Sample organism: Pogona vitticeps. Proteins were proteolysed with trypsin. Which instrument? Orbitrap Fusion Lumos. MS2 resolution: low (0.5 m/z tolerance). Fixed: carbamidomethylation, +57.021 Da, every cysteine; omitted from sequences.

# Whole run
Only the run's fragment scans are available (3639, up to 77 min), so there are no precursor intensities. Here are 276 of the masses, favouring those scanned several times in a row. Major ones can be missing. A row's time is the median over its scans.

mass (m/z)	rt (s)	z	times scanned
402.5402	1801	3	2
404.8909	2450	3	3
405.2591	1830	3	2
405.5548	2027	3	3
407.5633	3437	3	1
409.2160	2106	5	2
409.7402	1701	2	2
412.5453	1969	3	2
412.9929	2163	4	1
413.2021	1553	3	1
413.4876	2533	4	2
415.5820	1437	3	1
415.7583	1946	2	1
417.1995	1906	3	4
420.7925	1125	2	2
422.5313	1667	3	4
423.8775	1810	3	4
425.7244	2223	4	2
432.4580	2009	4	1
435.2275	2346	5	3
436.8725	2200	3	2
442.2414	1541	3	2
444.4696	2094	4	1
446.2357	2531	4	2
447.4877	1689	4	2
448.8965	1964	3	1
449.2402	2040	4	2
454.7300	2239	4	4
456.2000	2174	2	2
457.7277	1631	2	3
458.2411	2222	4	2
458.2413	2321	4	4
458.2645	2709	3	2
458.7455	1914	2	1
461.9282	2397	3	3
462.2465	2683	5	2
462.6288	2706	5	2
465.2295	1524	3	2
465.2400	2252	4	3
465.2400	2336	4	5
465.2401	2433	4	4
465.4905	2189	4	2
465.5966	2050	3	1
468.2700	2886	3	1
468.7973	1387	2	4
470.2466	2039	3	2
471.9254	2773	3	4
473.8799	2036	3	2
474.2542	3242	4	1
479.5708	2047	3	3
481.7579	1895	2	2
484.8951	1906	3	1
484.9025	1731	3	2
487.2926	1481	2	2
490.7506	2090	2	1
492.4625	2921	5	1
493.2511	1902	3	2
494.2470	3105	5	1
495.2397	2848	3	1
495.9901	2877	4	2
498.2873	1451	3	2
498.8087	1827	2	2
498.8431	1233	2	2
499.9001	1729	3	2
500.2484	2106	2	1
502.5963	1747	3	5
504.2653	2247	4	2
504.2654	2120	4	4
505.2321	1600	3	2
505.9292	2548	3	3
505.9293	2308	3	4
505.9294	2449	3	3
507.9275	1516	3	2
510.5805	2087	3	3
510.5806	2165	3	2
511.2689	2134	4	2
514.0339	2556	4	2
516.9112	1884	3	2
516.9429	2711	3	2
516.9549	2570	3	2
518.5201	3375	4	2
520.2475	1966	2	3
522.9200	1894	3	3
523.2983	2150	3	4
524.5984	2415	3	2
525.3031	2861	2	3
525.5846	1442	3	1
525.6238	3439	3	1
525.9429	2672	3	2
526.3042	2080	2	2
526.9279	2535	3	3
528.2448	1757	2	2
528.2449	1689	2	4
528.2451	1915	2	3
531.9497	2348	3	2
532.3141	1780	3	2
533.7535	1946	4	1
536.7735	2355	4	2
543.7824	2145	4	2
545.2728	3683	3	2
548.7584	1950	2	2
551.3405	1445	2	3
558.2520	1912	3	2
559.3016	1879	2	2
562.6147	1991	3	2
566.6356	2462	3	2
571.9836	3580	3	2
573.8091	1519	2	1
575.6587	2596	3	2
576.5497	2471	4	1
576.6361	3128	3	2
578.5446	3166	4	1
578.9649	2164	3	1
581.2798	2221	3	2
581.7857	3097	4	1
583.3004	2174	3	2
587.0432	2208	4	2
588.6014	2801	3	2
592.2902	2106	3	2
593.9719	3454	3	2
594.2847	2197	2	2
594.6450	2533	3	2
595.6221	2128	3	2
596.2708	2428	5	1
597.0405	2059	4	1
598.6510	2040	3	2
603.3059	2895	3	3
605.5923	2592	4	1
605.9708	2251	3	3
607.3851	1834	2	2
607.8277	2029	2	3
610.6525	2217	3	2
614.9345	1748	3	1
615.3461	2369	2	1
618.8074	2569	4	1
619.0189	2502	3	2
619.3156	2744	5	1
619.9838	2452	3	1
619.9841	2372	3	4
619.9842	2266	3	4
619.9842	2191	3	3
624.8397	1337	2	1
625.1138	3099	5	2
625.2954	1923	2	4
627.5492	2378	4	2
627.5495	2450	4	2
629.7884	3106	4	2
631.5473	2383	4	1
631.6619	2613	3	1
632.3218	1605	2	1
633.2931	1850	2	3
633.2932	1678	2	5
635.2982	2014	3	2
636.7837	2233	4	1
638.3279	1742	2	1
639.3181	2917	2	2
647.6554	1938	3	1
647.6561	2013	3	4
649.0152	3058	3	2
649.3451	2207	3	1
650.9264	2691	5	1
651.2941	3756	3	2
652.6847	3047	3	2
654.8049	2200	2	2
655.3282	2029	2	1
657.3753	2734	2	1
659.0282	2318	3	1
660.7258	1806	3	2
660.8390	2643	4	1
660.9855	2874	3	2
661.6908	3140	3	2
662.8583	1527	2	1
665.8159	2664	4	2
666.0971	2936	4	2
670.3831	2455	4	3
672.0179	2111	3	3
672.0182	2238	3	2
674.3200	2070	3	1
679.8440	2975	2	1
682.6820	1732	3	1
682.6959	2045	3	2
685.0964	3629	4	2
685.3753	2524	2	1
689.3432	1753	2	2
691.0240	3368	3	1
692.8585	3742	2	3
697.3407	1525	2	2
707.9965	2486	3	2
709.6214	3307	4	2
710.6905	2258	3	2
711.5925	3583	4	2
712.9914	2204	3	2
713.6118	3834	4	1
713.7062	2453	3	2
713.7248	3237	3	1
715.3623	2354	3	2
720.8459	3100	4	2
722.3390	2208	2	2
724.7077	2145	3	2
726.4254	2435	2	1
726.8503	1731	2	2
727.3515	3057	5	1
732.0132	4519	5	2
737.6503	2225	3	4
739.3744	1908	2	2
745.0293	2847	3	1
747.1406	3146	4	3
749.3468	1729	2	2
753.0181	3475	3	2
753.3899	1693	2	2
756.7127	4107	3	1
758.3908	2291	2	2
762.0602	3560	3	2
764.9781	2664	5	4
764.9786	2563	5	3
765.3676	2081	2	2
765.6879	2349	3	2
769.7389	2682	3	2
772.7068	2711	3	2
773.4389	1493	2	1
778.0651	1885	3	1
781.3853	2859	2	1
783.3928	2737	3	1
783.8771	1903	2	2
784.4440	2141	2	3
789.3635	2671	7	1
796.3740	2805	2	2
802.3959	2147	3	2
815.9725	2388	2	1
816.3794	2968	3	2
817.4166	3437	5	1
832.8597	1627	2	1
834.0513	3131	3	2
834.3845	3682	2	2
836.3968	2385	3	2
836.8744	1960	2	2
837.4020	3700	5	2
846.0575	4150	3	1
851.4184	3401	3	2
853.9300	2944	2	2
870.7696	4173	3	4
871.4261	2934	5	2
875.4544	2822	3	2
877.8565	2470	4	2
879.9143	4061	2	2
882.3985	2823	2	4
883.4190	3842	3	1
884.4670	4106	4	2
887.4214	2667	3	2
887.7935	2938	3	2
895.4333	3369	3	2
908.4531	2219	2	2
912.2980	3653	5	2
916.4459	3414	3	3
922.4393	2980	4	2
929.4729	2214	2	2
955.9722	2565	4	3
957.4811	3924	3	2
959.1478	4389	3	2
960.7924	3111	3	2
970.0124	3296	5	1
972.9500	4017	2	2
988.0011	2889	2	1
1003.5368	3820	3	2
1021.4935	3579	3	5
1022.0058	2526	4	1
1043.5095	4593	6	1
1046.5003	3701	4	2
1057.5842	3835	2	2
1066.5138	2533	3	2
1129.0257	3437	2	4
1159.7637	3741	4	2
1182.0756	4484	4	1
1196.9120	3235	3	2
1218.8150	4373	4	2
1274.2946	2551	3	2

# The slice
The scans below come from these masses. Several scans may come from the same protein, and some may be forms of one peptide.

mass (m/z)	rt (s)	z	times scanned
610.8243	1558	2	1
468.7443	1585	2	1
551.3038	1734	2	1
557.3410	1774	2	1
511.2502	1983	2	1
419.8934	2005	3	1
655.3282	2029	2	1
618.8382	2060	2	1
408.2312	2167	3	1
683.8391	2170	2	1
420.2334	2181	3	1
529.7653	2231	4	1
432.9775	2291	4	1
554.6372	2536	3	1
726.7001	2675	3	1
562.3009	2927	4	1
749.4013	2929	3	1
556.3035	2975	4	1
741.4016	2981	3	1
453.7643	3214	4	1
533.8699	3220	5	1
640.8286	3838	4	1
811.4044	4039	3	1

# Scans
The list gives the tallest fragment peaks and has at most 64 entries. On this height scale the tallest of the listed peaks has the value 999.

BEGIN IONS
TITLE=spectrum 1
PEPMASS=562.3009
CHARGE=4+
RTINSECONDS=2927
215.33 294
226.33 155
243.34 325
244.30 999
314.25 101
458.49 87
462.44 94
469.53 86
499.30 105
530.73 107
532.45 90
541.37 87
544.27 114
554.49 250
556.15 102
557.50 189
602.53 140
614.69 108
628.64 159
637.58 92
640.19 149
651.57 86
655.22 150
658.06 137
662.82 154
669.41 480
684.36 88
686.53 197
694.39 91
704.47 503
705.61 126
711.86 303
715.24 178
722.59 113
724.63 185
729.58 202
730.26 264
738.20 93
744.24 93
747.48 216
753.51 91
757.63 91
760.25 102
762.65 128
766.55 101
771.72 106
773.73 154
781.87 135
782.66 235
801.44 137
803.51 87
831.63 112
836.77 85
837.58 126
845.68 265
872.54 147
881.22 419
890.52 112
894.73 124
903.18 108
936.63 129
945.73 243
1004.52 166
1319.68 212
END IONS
Labelled peaks: 244.30 [y2], 458.49 [y4], 557.50 [y5], 704.47 [y6], 803.51 [y7], 890.52 [y8], 1004.52 [y9], 903.18 [y16++], 711.86 [y19+++], 243.34 [b2], 314.25 [b3], 684.36 [b6], 722.59 [b13++], 845.68 [b15++], 686.53 [y6-H2O], 872.54 [y8-H2O], 215.33 [a2], 602.53 [y11++ or y16+++], 705.61 [y6 13C]
Match: IEAQNKPFDAKNSVFVVDPK 99%

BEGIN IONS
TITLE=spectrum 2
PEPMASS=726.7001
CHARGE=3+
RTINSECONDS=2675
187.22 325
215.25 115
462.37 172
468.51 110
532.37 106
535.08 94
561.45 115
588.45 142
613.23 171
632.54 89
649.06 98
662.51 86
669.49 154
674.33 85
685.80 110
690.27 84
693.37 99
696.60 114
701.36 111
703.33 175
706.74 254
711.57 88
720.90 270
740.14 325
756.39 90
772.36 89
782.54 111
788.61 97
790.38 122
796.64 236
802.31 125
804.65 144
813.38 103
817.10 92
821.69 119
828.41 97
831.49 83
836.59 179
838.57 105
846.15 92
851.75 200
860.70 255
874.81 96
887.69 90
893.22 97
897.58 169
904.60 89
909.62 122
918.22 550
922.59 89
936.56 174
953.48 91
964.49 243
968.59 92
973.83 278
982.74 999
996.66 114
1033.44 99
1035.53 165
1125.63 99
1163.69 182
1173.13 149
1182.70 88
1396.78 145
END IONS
Labelled peaks: 836.59 [y6], 964.49 [y7], 1035.53 [y8], 1163.69 [y9], 696.60 [y11++], 740.14 [y12++], 796.64 [y13++], 860.70 [y14++], 918.22 [y15++], 982.74 [y16++], 693.37 [y17+++], 215.25 [b2], 690.27 [y5-NH3], 1125.63 [b10-H2O], 187.22 [a2], 720.90 [prec-H2O+++]
Match: TLEDQLSEVKAKEEEHHR 99%

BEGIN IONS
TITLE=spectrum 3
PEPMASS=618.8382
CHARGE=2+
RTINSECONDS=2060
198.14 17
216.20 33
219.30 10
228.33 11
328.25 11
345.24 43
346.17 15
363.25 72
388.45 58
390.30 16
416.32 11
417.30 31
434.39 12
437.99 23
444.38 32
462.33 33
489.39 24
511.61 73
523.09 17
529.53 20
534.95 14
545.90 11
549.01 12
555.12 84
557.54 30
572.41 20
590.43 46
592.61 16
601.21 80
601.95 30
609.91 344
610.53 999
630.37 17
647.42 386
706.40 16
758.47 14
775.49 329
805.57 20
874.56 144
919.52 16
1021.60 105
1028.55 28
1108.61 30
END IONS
Labelled peaks: 390.30 [y3], 489.39 [y4], 647.42 [y6], 775.49 [y7], 388.45 [y7++], 874.56 [y8], 437.99 [y8++], 1021.60 [y9], 511.61 [y9++], 1108.61 [y10], 555.12 [y10++], 216.20 [b2], 363.25 [b3], 462.33 [b4], 345.24 [b3-H2O], 444.38 [b4-H2O], 609.91 [prec-H2O++]
Match: QSFVKGTVQSR 99%

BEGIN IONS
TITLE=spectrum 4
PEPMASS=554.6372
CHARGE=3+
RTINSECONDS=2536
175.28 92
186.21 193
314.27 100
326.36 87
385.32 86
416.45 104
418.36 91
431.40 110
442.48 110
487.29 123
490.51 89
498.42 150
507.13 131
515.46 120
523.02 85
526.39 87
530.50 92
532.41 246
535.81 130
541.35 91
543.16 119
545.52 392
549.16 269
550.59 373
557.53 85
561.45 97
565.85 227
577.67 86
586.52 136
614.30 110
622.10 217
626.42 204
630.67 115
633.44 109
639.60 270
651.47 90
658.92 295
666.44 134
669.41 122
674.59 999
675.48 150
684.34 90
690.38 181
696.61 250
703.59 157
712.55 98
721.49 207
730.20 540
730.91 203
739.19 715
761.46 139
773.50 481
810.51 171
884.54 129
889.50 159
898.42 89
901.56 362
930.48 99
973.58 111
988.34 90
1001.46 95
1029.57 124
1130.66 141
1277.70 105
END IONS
Labelled peaks: 175.28 [y1], 416.45 [y3], 545.52 [y4], 674.59 [y5], 773.50 [y6], 901.56 [y7], 1029.57 [y8], 515.46 [y8++], 1130.66 [y9], 565.85 [y9++], 1277.70 [y10], 639.60 [y10++], 739.19 [y12++], 186.21 [b2], 314.27 [b3], 385.32 [b4], 532.41 [b5], 633.44 [b6], 761.46 [b7], 889.50 [b8], 884.54 [y7-NH3], 442.48 [y7-H2O++], 550.59 [b10-H2O++], 675.48 [y5 13C]
Match: GKQAFTQQVEELKR 99%

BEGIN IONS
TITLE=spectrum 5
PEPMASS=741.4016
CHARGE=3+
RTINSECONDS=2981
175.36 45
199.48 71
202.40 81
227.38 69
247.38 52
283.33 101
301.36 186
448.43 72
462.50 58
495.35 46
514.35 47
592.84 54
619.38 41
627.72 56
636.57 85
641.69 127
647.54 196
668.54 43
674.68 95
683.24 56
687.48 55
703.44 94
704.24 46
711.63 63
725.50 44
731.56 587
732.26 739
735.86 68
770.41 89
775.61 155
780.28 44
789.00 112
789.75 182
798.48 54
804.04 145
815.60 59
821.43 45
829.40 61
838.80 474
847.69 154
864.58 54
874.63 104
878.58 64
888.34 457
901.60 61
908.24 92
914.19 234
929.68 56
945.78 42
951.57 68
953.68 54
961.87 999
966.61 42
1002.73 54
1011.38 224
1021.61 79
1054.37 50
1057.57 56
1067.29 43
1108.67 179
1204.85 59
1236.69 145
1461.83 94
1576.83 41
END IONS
Relative to scan 3, the neutral mass is about 985.52 Da heavier. The peaks in common include scan 3's y6, y7, y8, y9 and y10.
Labelled peaks: 175.36 [y1], 647.54 [y6], 775.61 [y7], 874.63 [y8], 1021.61 [y9], 1108.67 [y10], 1236.69 [y11], 683.24 [y12++], 1461.83 [y13], 731.56 [y13++], 1576.83 [y14], 838.80 [y15++], 888.34 [y16++], 961.87 [y17++], 641.69 [y17+++], 1011.38 [y18++], 202.40 [b2], 301.36 [b3], 448.43 [b4], 283.33 [b3-H2O], 908.24 [b17-H2O++]
Match: NSVFVVDPKQSFVKGTVQSR 99%

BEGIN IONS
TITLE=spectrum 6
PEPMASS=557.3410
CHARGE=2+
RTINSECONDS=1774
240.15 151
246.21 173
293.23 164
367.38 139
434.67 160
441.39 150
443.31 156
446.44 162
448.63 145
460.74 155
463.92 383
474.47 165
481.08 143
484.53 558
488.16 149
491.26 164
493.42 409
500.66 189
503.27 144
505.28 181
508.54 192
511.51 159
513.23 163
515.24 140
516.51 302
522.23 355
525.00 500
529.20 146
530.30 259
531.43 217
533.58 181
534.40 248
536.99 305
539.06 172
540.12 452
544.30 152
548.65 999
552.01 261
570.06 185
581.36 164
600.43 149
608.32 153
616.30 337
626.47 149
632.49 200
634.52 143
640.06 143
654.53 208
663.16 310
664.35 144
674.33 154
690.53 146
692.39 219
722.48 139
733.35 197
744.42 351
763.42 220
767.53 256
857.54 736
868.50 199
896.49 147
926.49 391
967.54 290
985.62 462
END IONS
Labelled peaks: 246.21 [y2], 488.16 [y4], 616.30 [y5], 744.42 [y6], 857.54 [y7], 985.62 [y8], 493.42 [y8++], 626.47 [b5], 868.50 [b7], 967.54 [y8-H2O], 240.15 [b2-NH3], 608.32 [b5-H2O], 722.48 [b6-NH3], 548.65 [prec-H2O++]
Match: KQIQKLEAR 40%; else KQLQKLEAR 40%
The I/L forms fit the peaks equally well.

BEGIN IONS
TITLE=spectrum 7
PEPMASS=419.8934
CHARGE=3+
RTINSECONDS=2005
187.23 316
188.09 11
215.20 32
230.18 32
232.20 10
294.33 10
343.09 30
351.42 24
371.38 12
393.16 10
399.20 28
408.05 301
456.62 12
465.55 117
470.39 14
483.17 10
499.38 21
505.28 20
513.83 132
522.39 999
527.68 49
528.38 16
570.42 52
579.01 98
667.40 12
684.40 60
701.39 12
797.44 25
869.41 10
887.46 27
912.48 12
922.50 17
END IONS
Labelled peaks: 701.39 [y6], 351.42 [y6++], 408.05 [y7++], 465.55 [y8++], 522.39 [y9++], 579.01 [y10++], 513.83 [b9++], 499.38 [y4-NH3], 684.40 [y6-NH3], 797.44 [y7-NH3], 187.23 [a2]
Match: TINDLNAQRGR 99%

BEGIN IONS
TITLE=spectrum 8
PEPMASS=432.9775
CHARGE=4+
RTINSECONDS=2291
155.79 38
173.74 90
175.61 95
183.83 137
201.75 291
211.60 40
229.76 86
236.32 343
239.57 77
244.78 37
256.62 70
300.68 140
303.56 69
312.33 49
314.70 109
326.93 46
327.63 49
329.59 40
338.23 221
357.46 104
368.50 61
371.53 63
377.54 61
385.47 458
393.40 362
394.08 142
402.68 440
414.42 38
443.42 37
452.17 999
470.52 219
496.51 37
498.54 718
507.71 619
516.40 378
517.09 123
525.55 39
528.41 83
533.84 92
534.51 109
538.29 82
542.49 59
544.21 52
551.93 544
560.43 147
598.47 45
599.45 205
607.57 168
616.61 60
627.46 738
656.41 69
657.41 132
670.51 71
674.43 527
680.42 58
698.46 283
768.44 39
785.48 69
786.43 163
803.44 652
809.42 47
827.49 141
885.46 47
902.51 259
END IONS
Labelled peaks: 560.43 [y4], 674.43 [y5], 803.44 [y6], 902.51 [y7], 452.17 [y7++], 516.40 [y8++], 551.93 [y9++], 616.61 [y10++], 627.46 [b5], 698.46 [b6], 827.49 [b7], 528.41 [b9++], 656.41 [y5-H2O], 657.41 [y5-NH3], 785.48 [y6-H2O], 786.43 [y6-NH3], 607.57 [y10-H2O++], 680.42 [b6-H2O], 599.45 [a5], 670.51 [a6]
Match: VRELEAEVENEQKR 99%

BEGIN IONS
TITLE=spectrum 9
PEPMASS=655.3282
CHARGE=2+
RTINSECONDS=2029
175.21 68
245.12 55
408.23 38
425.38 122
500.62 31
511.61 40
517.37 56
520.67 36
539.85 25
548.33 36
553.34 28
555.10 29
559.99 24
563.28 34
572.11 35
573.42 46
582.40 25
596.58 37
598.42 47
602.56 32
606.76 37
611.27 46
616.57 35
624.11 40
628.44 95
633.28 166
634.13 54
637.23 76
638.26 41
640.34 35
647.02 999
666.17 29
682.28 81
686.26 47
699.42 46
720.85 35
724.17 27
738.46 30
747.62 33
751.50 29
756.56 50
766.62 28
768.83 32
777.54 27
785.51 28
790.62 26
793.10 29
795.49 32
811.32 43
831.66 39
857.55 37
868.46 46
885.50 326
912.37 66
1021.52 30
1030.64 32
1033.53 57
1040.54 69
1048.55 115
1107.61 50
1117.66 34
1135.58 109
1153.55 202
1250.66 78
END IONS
Labelled peaks: 175.21 [y1], 425.38 [y3], 682.28 [y6], 811.32 [y7], 912.37 [y8], 1040.54 [y9], 1153.55 [y10], 628.44 [b5], 699.42 [b6], 756.56 [b7], 885.50 [b8], 1048.55 [b9], 1135.58 [b10], 245.12 [y2-NH3], 408.23 [y3-NH3], 738.46 [b7-H2O], 868.46 [b8-NH3], 1117.66 [b10-H2O], 1107.61 [a10]
Match: RLQTEAGEYSR 99%

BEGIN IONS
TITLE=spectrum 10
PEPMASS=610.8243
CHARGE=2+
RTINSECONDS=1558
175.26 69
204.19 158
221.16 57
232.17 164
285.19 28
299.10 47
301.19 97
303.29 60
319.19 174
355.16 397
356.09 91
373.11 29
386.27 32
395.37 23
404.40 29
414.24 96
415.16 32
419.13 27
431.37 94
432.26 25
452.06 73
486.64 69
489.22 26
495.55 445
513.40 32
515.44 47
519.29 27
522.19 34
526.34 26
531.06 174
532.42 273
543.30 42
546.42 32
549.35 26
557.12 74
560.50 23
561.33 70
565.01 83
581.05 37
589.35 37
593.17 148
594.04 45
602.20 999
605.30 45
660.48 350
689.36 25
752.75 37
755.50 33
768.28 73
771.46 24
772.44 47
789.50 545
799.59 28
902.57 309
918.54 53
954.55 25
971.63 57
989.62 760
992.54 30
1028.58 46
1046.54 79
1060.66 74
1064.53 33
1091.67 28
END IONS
Labelled peaks: 175.26 [y1], 303.29 [y2], 431.37 [y3], 532.42 [y4], 660.48 [y5], 789.50 [y6], 395.37 [y6++], 902.57 [y7], 989.62 [y8], 495.55 [y8++], 1060.66 [y9], 531.06 [y9++], 232.17 [b2], 319.19 [b3], 432.26 [b4], 561.33 [b5], 689.36 [b6], 918.54 [b8], 1046.54 [b9], 285.19 [y2-H2O], 771.46 [y6-H2O], 971.63 [y8-H2O], 301.19 [b3-H2O], 414.24 [b4-H2O], 543.30 [b5-H2O], 1028.58 [b9-H2O], 204.19 [a2], 602.20 [prec-H2O++], 415.16 [b4-H2O 13C]
Match: CASLEKTKQR 99%

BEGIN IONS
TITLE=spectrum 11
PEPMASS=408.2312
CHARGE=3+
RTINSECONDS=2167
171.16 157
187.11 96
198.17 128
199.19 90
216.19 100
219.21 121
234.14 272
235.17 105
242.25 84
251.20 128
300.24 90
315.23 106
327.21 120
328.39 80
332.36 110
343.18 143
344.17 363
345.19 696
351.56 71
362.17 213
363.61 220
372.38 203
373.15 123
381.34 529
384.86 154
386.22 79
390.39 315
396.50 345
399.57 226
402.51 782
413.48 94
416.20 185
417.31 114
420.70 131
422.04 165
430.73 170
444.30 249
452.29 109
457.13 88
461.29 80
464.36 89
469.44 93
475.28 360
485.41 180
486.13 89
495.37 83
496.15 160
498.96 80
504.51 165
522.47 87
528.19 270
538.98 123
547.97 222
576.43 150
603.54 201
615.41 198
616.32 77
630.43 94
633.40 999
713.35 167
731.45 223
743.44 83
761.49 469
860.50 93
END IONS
Labelled peaks: 234.14 [y2], 362.17 [y3], 475.28 [y4], 576.43 [y5], 633.40 [y6], 761.49 [y7], 381.34 [y7++], 860.50 [y8], 504.51 [y9++], 547.97 [y10++], 344.17 [y3-H2O], 216.19 [b2 or y2-H2O], 345.19 [b3-H2O or y3-NH3], 495.37 [b9++ or y9-H2O++], 538.98 [b10++ or y10-H2O++], 402.51 [prec-H2O+++]
Match: QSFVKGTIQSK 99%

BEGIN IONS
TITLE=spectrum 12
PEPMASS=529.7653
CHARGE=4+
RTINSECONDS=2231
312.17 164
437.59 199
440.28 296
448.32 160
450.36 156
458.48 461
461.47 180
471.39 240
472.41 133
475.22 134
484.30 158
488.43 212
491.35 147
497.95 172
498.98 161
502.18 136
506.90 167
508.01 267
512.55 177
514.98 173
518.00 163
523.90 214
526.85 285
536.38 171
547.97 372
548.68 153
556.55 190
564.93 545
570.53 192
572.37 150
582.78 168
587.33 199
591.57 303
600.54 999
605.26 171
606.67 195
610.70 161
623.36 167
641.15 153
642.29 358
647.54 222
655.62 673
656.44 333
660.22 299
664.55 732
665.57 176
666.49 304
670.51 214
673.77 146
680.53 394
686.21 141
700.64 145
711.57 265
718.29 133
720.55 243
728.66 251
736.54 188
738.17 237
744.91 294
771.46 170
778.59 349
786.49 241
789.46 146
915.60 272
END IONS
Labelled peaks: 450.36 [y3], 778.59 [y6], 915.60 [y7], 564.93 [y9++], 600.54 [y10++], 664.55 [y11++], 786.49 [y13++], 660.22 [b6], 789.46 [b7], 440.28 [b4-H2O], 642.29 [b6-H2O], 458.48 [y7++ or b4]
Match: QAEESDEQANVHLSKFRK 99%

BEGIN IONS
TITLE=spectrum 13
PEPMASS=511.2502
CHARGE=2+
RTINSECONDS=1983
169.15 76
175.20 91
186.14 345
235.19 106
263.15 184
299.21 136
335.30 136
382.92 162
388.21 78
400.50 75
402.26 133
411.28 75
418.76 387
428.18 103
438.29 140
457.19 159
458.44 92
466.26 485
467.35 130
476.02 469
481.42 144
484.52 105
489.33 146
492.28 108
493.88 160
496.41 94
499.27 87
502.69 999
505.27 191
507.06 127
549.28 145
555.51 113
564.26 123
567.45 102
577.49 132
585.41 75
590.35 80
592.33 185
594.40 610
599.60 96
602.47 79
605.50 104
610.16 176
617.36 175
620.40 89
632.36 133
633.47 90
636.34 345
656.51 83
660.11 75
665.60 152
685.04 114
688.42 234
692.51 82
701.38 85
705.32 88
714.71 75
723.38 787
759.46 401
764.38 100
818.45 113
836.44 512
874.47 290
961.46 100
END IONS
Labelled peaks: 175.20 [y1], 466.26 [y3], 594.40 [y4], 723.38 [y5], 836.44 [y6], 418.76 [y6++], 476.02 [y7++], 186.14 [b2], 299.21 [b3], 428.18 [b4], 705.32 [y5-H2O], 818.45 [y6-H2O], 169.15 [b2-NH3], 411.28 [b4-NH3], 502.69 [prec-H2O++], 467.35 [y3 13C]
Match: ANLEKMCR 99%

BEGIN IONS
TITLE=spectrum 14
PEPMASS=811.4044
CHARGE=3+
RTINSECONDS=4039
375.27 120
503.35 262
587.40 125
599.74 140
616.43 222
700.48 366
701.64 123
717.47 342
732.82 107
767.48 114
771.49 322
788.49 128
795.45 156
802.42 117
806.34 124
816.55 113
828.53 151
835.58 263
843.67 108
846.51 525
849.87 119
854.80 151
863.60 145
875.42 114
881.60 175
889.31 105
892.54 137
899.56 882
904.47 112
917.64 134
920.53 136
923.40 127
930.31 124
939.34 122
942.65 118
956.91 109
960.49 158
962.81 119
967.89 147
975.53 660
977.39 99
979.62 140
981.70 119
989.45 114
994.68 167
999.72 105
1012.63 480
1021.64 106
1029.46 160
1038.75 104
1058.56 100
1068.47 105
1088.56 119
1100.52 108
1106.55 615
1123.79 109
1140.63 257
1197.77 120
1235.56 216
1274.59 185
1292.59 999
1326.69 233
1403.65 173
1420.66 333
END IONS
Labelled peaks: 375.27 [y3], 503.35 [y4], 616.43 [y5], 717.47 [y6], 846.51 [y7], 975.53 [y8], 1106.55 [y9], 1235.56 [y10], 1292.59 [y11], 1420.66 [y12], 767.48 [y13++], 923.40 [y16++], 587.40 [b5], 700.48 [b6], 771.49 [b7], 899.56 [b8], 1012.63 [b9], 1140.63 [b10], 1197.77 [b11], 1326.69 [b12], 1029.46 [b18++], 1088.56 [y9-H2O], 1274.59 [y11-H2O], 1403.65 [y12-NH3], 881.60 [b8-H2O], 994.68 [b9-H2O], 701.64 [b6 13C]
Match: KLETDIAQIQGEMEETIQEAR 99%

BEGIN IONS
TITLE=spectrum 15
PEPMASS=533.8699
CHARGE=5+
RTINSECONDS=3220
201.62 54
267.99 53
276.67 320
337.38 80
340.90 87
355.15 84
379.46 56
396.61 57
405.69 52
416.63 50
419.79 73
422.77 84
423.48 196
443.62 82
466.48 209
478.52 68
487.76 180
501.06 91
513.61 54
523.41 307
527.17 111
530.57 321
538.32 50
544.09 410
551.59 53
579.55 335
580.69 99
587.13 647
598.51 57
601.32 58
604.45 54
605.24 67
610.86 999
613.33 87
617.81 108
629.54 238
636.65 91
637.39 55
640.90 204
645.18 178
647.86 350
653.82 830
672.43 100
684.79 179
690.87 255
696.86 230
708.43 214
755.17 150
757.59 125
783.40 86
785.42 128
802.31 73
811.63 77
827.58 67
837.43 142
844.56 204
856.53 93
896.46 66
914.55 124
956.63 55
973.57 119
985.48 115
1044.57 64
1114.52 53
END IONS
Labelled peaks: 629.54 [y5], 757.59 [y6], 379.46 [y6++], 844.56 [y7], 973.57 [y8], 672.43 [y12++], 501.06 [y13+++], 544.09 [y14+++], 587.13 [y15+++], 653.82 [y17+++], 337.38 [b3], 466.48 [b4], 708.43 [b6], 355.15 [b6++], 837.43 [b7], 755.17 [b13++], 811.63 [b14++], 827.58 [y7-NH3], 956.63 [y8-NH3], 579.55 [b5 or y10++]
Match: AQHELEEAEERADIAESQVNKLR 99%

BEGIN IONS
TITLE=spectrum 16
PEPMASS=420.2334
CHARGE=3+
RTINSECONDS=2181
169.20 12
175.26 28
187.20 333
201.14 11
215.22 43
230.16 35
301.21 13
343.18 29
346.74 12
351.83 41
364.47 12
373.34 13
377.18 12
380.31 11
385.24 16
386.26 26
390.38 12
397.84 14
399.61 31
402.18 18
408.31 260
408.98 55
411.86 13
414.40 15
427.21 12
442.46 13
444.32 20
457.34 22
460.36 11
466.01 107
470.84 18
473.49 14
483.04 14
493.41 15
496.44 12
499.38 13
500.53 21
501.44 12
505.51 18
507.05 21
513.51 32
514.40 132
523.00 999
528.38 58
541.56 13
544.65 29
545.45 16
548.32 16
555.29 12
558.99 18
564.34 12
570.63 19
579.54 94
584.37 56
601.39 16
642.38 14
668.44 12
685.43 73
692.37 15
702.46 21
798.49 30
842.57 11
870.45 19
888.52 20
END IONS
Labelled peaks: 175.26 [y1], 702.46 [y6], 351.83 [y6++], 408.31 [y7++], 466.01 [y8++], 523.00 [y9++], 579.54 [y10++], 215.22 [b2], 584.37 [y5-NH3], 685.43 [y6-NH3], 798.49 [y7-NH3], 187.20 [a2]
Match: TINDLTAQRAR 99%

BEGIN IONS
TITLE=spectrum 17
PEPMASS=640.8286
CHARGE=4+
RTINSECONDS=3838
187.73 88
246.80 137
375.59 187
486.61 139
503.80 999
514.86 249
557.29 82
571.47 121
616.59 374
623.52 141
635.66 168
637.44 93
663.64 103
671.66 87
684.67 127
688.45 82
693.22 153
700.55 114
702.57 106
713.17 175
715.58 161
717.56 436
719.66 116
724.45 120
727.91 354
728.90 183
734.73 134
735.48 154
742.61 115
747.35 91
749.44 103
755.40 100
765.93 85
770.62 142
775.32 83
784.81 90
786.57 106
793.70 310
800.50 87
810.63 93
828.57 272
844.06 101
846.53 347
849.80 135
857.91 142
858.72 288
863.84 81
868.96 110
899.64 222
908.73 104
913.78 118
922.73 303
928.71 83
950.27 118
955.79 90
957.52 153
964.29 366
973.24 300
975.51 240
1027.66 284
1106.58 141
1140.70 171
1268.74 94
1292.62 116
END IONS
Relative to scan 14, this peptide measures about 128.09 Da heavier. The peaks in common include that scan's y5, y6, y7, y8, y9 and y11. Shifted by that mass: scan 14's b5 to 715.58 (b6 here), b6 to 828.57 (b7 here), b7 to 899.64 (b8 here), b8 to 1027.66 (b9 here), b9 to 1140.70 (b10 here).
Labelled peaks: 616.59 [y5], 717.56 [y6], 846.53 [y7], 975.51 [y8], 1106.58 [y9], 1292.62 [y11], 715.58 [b6], 828.57 [b7], 899.64 [b8], 1027.66 [b9], 1140.70 [b10], 1268.74 [b11], 663.64 [b12++], 727.91 [b13++], 793.70 [b14++], 922.73 [b16++], 973.24 [b17++], 700.55 [y6-NH3], 957.52 [y8-H2O], 810.63 [b7-H2O], 913.78 [b16-H2O++], 964.29 [b17-H2O++], 857.91 [b15++ or y15-H2O++]
Match: KKLETDIAQIQGEMEETIQEAR 99%

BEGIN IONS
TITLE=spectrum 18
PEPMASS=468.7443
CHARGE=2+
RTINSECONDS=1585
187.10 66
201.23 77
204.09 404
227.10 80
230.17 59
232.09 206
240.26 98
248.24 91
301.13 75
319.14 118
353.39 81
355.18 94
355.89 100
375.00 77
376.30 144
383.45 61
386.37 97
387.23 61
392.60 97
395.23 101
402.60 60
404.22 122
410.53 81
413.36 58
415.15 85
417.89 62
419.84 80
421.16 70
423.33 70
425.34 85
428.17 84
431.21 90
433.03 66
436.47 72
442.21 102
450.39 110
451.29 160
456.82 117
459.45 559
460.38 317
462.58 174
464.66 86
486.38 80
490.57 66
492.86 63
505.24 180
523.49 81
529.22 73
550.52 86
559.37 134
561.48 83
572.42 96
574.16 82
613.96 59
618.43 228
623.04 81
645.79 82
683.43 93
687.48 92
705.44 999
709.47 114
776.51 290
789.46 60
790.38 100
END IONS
Relative to scan 10, the neutral mass is about 284.16 Da lighter. The peaks in common include scan 10's b2 and b3. Moved by the same mass: scan 10's y4 to 248.24 (y2 here), y5 to 376.30 (y3 here), y6 to 505.24 (y4 here), y7 to 618.43 (y5 here), y8 to 705.44 (y6 here).
Labelled peaks: 248.24 [y2], 376.30 [y3], 505.24 [y4], 618.43 [y5], 705.44 [y6], 353.39 [y6++], 776.51 [y7], 232.09 [b2], 319.14 [b3], 790.38 [b7], 230.17 [y2-H2O], 687.48 [y6-H2O], 301.13 [b3-H2O], 204.09 [a2], 459.45 [prec-H2O++]
Match: CASLEKTK 99%

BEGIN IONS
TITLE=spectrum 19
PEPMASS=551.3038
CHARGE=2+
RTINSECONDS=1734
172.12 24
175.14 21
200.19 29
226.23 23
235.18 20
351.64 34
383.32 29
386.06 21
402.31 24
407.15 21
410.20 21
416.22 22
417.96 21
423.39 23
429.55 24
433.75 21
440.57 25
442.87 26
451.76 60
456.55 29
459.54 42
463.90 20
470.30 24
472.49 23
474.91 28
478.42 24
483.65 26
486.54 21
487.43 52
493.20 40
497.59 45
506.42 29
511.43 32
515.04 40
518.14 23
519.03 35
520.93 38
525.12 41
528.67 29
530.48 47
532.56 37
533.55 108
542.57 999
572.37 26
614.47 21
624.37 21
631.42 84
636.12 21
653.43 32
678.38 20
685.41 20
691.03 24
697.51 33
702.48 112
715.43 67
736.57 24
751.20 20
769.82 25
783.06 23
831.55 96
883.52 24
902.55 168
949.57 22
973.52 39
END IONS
Labelled peaks: 175.14 [y1], 402.31 [y3], 530.48 [y4], 631.42 [y5], 702.48 [y6], 831.55 [y7], 902.55 [y8], 973.52 [y9], 200.19 [b2], 572.37 [b6], 685.41 [y6-NH3], 172.12 [a2], 542.57 [prec-H2O++]
Match: QAAEATKNLR 99%

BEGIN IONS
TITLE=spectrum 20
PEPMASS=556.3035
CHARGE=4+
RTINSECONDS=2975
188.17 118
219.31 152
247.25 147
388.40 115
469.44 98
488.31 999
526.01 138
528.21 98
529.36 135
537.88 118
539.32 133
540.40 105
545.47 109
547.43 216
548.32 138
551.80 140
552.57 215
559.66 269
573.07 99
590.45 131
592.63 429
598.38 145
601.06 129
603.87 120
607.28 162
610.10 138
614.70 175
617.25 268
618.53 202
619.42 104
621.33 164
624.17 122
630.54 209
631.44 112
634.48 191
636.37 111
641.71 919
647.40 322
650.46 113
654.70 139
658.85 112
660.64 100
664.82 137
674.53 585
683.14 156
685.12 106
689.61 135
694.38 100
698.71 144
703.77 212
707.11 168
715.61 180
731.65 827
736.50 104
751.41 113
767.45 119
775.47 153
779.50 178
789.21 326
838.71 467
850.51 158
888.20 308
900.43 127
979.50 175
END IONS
The same neutral mass as scan 5, at another charge and at about the same time. Recurring here: scan 5's y6, y7, y12++, y13++, y15++, y16++ and y17+++.
Labelled peaks: 590.45 [y5], 647.40 [y6], 775.47 [y7], 388.40 [y7++], 683.14 [y12++], 731.65 [y13++], 488.31 [y13+++], 789.21 [y14++], 838.71 [y15++], 888.20 [y16++], 641.71 [y17+++], 547.43 [b5], 529.36 [b5-H2O], 592.63 [y16+++ or b11-H2O++]
Match: NSVFVVDPKQSFVKGTVQSR 99%

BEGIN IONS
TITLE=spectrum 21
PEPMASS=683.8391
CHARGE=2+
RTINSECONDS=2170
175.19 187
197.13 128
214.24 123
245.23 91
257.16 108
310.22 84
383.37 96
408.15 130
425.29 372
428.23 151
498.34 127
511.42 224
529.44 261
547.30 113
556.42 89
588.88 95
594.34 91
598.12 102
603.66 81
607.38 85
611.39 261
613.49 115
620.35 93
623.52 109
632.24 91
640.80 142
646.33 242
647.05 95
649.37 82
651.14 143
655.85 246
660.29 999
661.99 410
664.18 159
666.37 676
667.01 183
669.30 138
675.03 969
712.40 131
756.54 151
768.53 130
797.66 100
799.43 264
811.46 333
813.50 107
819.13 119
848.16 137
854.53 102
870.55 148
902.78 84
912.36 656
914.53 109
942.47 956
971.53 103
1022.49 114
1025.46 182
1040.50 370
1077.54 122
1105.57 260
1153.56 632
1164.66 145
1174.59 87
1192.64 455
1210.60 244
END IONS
Against scan 9, the neutral mass is about 57.02 Da heavier. The peaks in common include scan 9's y1, y3, y7, y8, y9 and y10. Moved by the same mass: that scan's b6 to 756.54 (b7 here), b7 to 813.50 (b8 here), b8 to 942.47 (b9 here), b9 to 1105.57 (b10 here), b10 to 1192.64 (b11 here).
Labelled peaks: 175.19 [y1], 425.29 [y3], 611.39 [y5], 811.46 [y7], 912.36 [y8], 1040.50 [y9], 1153.56 [y10], 214.24 [b2], 556.42 [b5], 756.54 [b7], 813.50 [b8], 942.47 [b9], 1105.57 [b10], 1192.64 [b11], 245.23 [y2-NH3], 594.34 [y5-NH3], 1022.49 [y9-H2O], 197.13 [b2-NH3], 310.22 [b3-NH3], 1174.59 [b11-H2O], 914.53 [a9], 1164.66 [a11], 675.03 [prec-H2O++]
Match: GRLQTEAGEYSR 99%

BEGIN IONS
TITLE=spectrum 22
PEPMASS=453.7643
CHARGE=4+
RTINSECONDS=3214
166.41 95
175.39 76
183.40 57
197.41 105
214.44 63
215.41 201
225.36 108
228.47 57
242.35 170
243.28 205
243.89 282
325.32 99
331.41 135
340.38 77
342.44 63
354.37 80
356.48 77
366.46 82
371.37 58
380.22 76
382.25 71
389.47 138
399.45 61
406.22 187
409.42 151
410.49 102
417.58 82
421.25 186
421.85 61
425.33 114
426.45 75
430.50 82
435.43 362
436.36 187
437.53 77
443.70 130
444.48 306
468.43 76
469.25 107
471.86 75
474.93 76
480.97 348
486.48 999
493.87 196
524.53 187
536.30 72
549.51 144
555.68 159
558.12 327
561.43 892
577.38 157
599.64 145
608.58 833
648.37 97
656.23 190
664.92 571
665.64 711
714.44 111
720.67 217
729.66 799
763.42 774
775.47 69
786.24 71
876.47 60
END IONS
Labelled peaks: 331.41 [y2], 166.41 [y2++], 380.22 [y6++], 444.48 [y7++], 493.87 [y8++], 558.12 [y9++], 608.58 [y10++], 406.22 [y10+++], 664.92 [y11++], 729.66 [y12++], 786.24 [y13++], 524.53 [y13+++]
Match: IQLELTQVKAEIDRR 99%

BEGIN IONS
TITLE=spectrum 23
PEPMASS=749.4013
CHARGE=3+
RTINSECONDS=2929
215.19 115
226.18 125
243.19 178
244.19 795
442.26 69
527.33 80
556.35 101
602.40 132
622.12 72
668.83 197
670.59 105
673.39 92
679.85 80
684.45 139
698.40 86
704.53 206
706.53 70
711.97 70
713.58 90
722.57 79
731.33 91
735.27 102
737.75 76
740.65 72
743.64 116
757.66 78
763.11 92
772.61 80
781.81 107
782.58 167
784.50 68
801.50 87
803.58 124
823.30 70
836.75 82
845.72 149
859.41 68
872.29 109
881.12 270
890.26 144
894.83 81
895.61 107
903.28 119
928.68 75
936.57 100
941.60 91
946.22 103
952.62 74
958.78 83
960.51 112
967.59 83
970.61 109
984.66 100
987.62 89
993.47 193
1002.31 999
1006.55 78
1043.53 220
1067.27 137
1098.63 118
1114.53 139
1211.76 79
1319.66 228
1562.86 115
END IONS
Same neutral mass as scan 1, in a different charge state and at about the same time. The peaks in common include that scan's b6, b13++, b15++, y2, y6, y7, y16++ and y19+++.
Labelled peaks: 244.19 [y2], 704.53 [y6], 803.58 [y7], 1562.86 [y14], 781.81 [y14++], 903.28 [y16++], 1067.27 [y19++], 711.97 [y19+++], 243.19 [b2], 442.26 [b4], 556.35 [b5], 684.45 [b6], 928.68 [b8], 1043.53 [b9], 1114.53 [b10], 622.12 [b11++], 722.57 [b13++], 845.72 [b15++], 1002.31 [b18++], 987.62 [y9-NH3], 713.58 [b13-H2O++], 763.11 [b14-H2O++], 215.19 [a2], 226.18 [y2-H2O or b2-NH3], 602.40 [y11++ or y16+++], 668.83 [y18+++ or b18+++], 743.64 [prec-H2O+++]
Match: IEAQNKPFDAKNSVFVVDPK 99%

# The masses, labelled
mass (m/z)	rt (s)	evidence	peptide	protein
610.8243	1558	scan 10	CASLEKTKQR	Myosin-4-like (A0A6J0SZ37)
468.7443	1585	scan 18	CASLEKTK	Myosin-4-like (A0A6J0SZ37)
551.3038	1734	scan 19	QAAEATKNLR	a variant or close relative of Myosin-4-like (A0A6J0SZ37)
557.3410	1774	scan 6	KQIQKLEAR (only a guess)	Myosin-4-like (A0A6J0SZ37), if the peptide is right
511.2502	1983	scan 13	ANLEKMCR	Myosin-4-like (A0A6J0SZ37)
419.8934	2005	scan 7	TINDLNAQRGR	Myosin-4-like (A0A6J0SZ37)
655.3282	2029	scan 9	RLQTEAGEYSR	Myosin-4-like (A0A6J0SZ37)
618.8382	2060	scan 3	QSFVKGTVQSR	Myosin-4-like (A0A6J0SZ37)
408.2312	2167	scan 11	QSFVKGTIQSK	a variant or close relative of Myosin-4-like (A0A6J0SZ37)
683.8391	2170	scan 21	GRLQTEAGEYSR	Myosin-4-like (A0A6J0SZ37)
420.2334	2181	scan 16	TINDLTAQRAR	a variant or close relative of Myosin-4-like (A0A6J0SZ37)
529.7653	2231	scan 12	QAEESDEQANVHLSKFRK	a variant or close relative of Myosin-4-like (A0A6J0SZ37)
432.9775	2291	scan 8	VRELEAEVENEQKR	a variant or close relative of Myosin-4-like (A0A6J0SZ37)
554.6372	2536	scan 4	GKQAFTQQVEELKR	Myosin-4-like (A0A6J0SZ37)
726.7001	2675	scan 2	TLEDQLSEVKAKEEEHHR	a variant or close relative of Myosin-4-like (A0A6J0SZ37)
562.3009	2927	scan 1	IEAQNKPFDAKNSVFVVDPK	Myosin-4-like (A0A6J0SZ37)
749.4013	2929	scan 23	IEAQNKPFDAKNSVFVVDPK	Myosin-4-like (A0A6J0SZ37)
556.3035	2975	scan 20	NSVFVVDPKQSFVKGTVQSR	Myosin-4-like (A0A6J0SZ37)
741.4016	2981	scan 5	NSVFVVDPKQSFVKGTVQSR	Myosin-4-like (A0A6J0SZ37)
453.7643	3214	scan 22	IQLELTQVKAEIDRR	Myosin-4-like (A0A6J0SZ37)
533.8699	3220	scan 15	AQHELEEAEERADIAESQVNKLR	a variant or close relative of Myosin-4-like (A0A6J0SZ37)
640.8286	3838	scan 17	KKLETDIAQIQGEMEETIQEAR	a variant or close relative of Myosin-4-like (A0A6J0SZ37)
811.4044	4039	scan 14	KLETDIAQIQGEMEETIQEAR	a variant or close relative of Myosin-4-like (A0A6J0SZ37)

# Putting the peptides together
- Scans 1, 2, 3, 4, 5, 7, 8, 9, 10, 11, 12, 13, 14, 15, 16, 17, 18, 19, 20, 21, 22 and 23: 20 peptides of Myosin-4-like (LOC110075078, A0A6J0SZ37) or of its close relatives. Scan 6 may belong here too.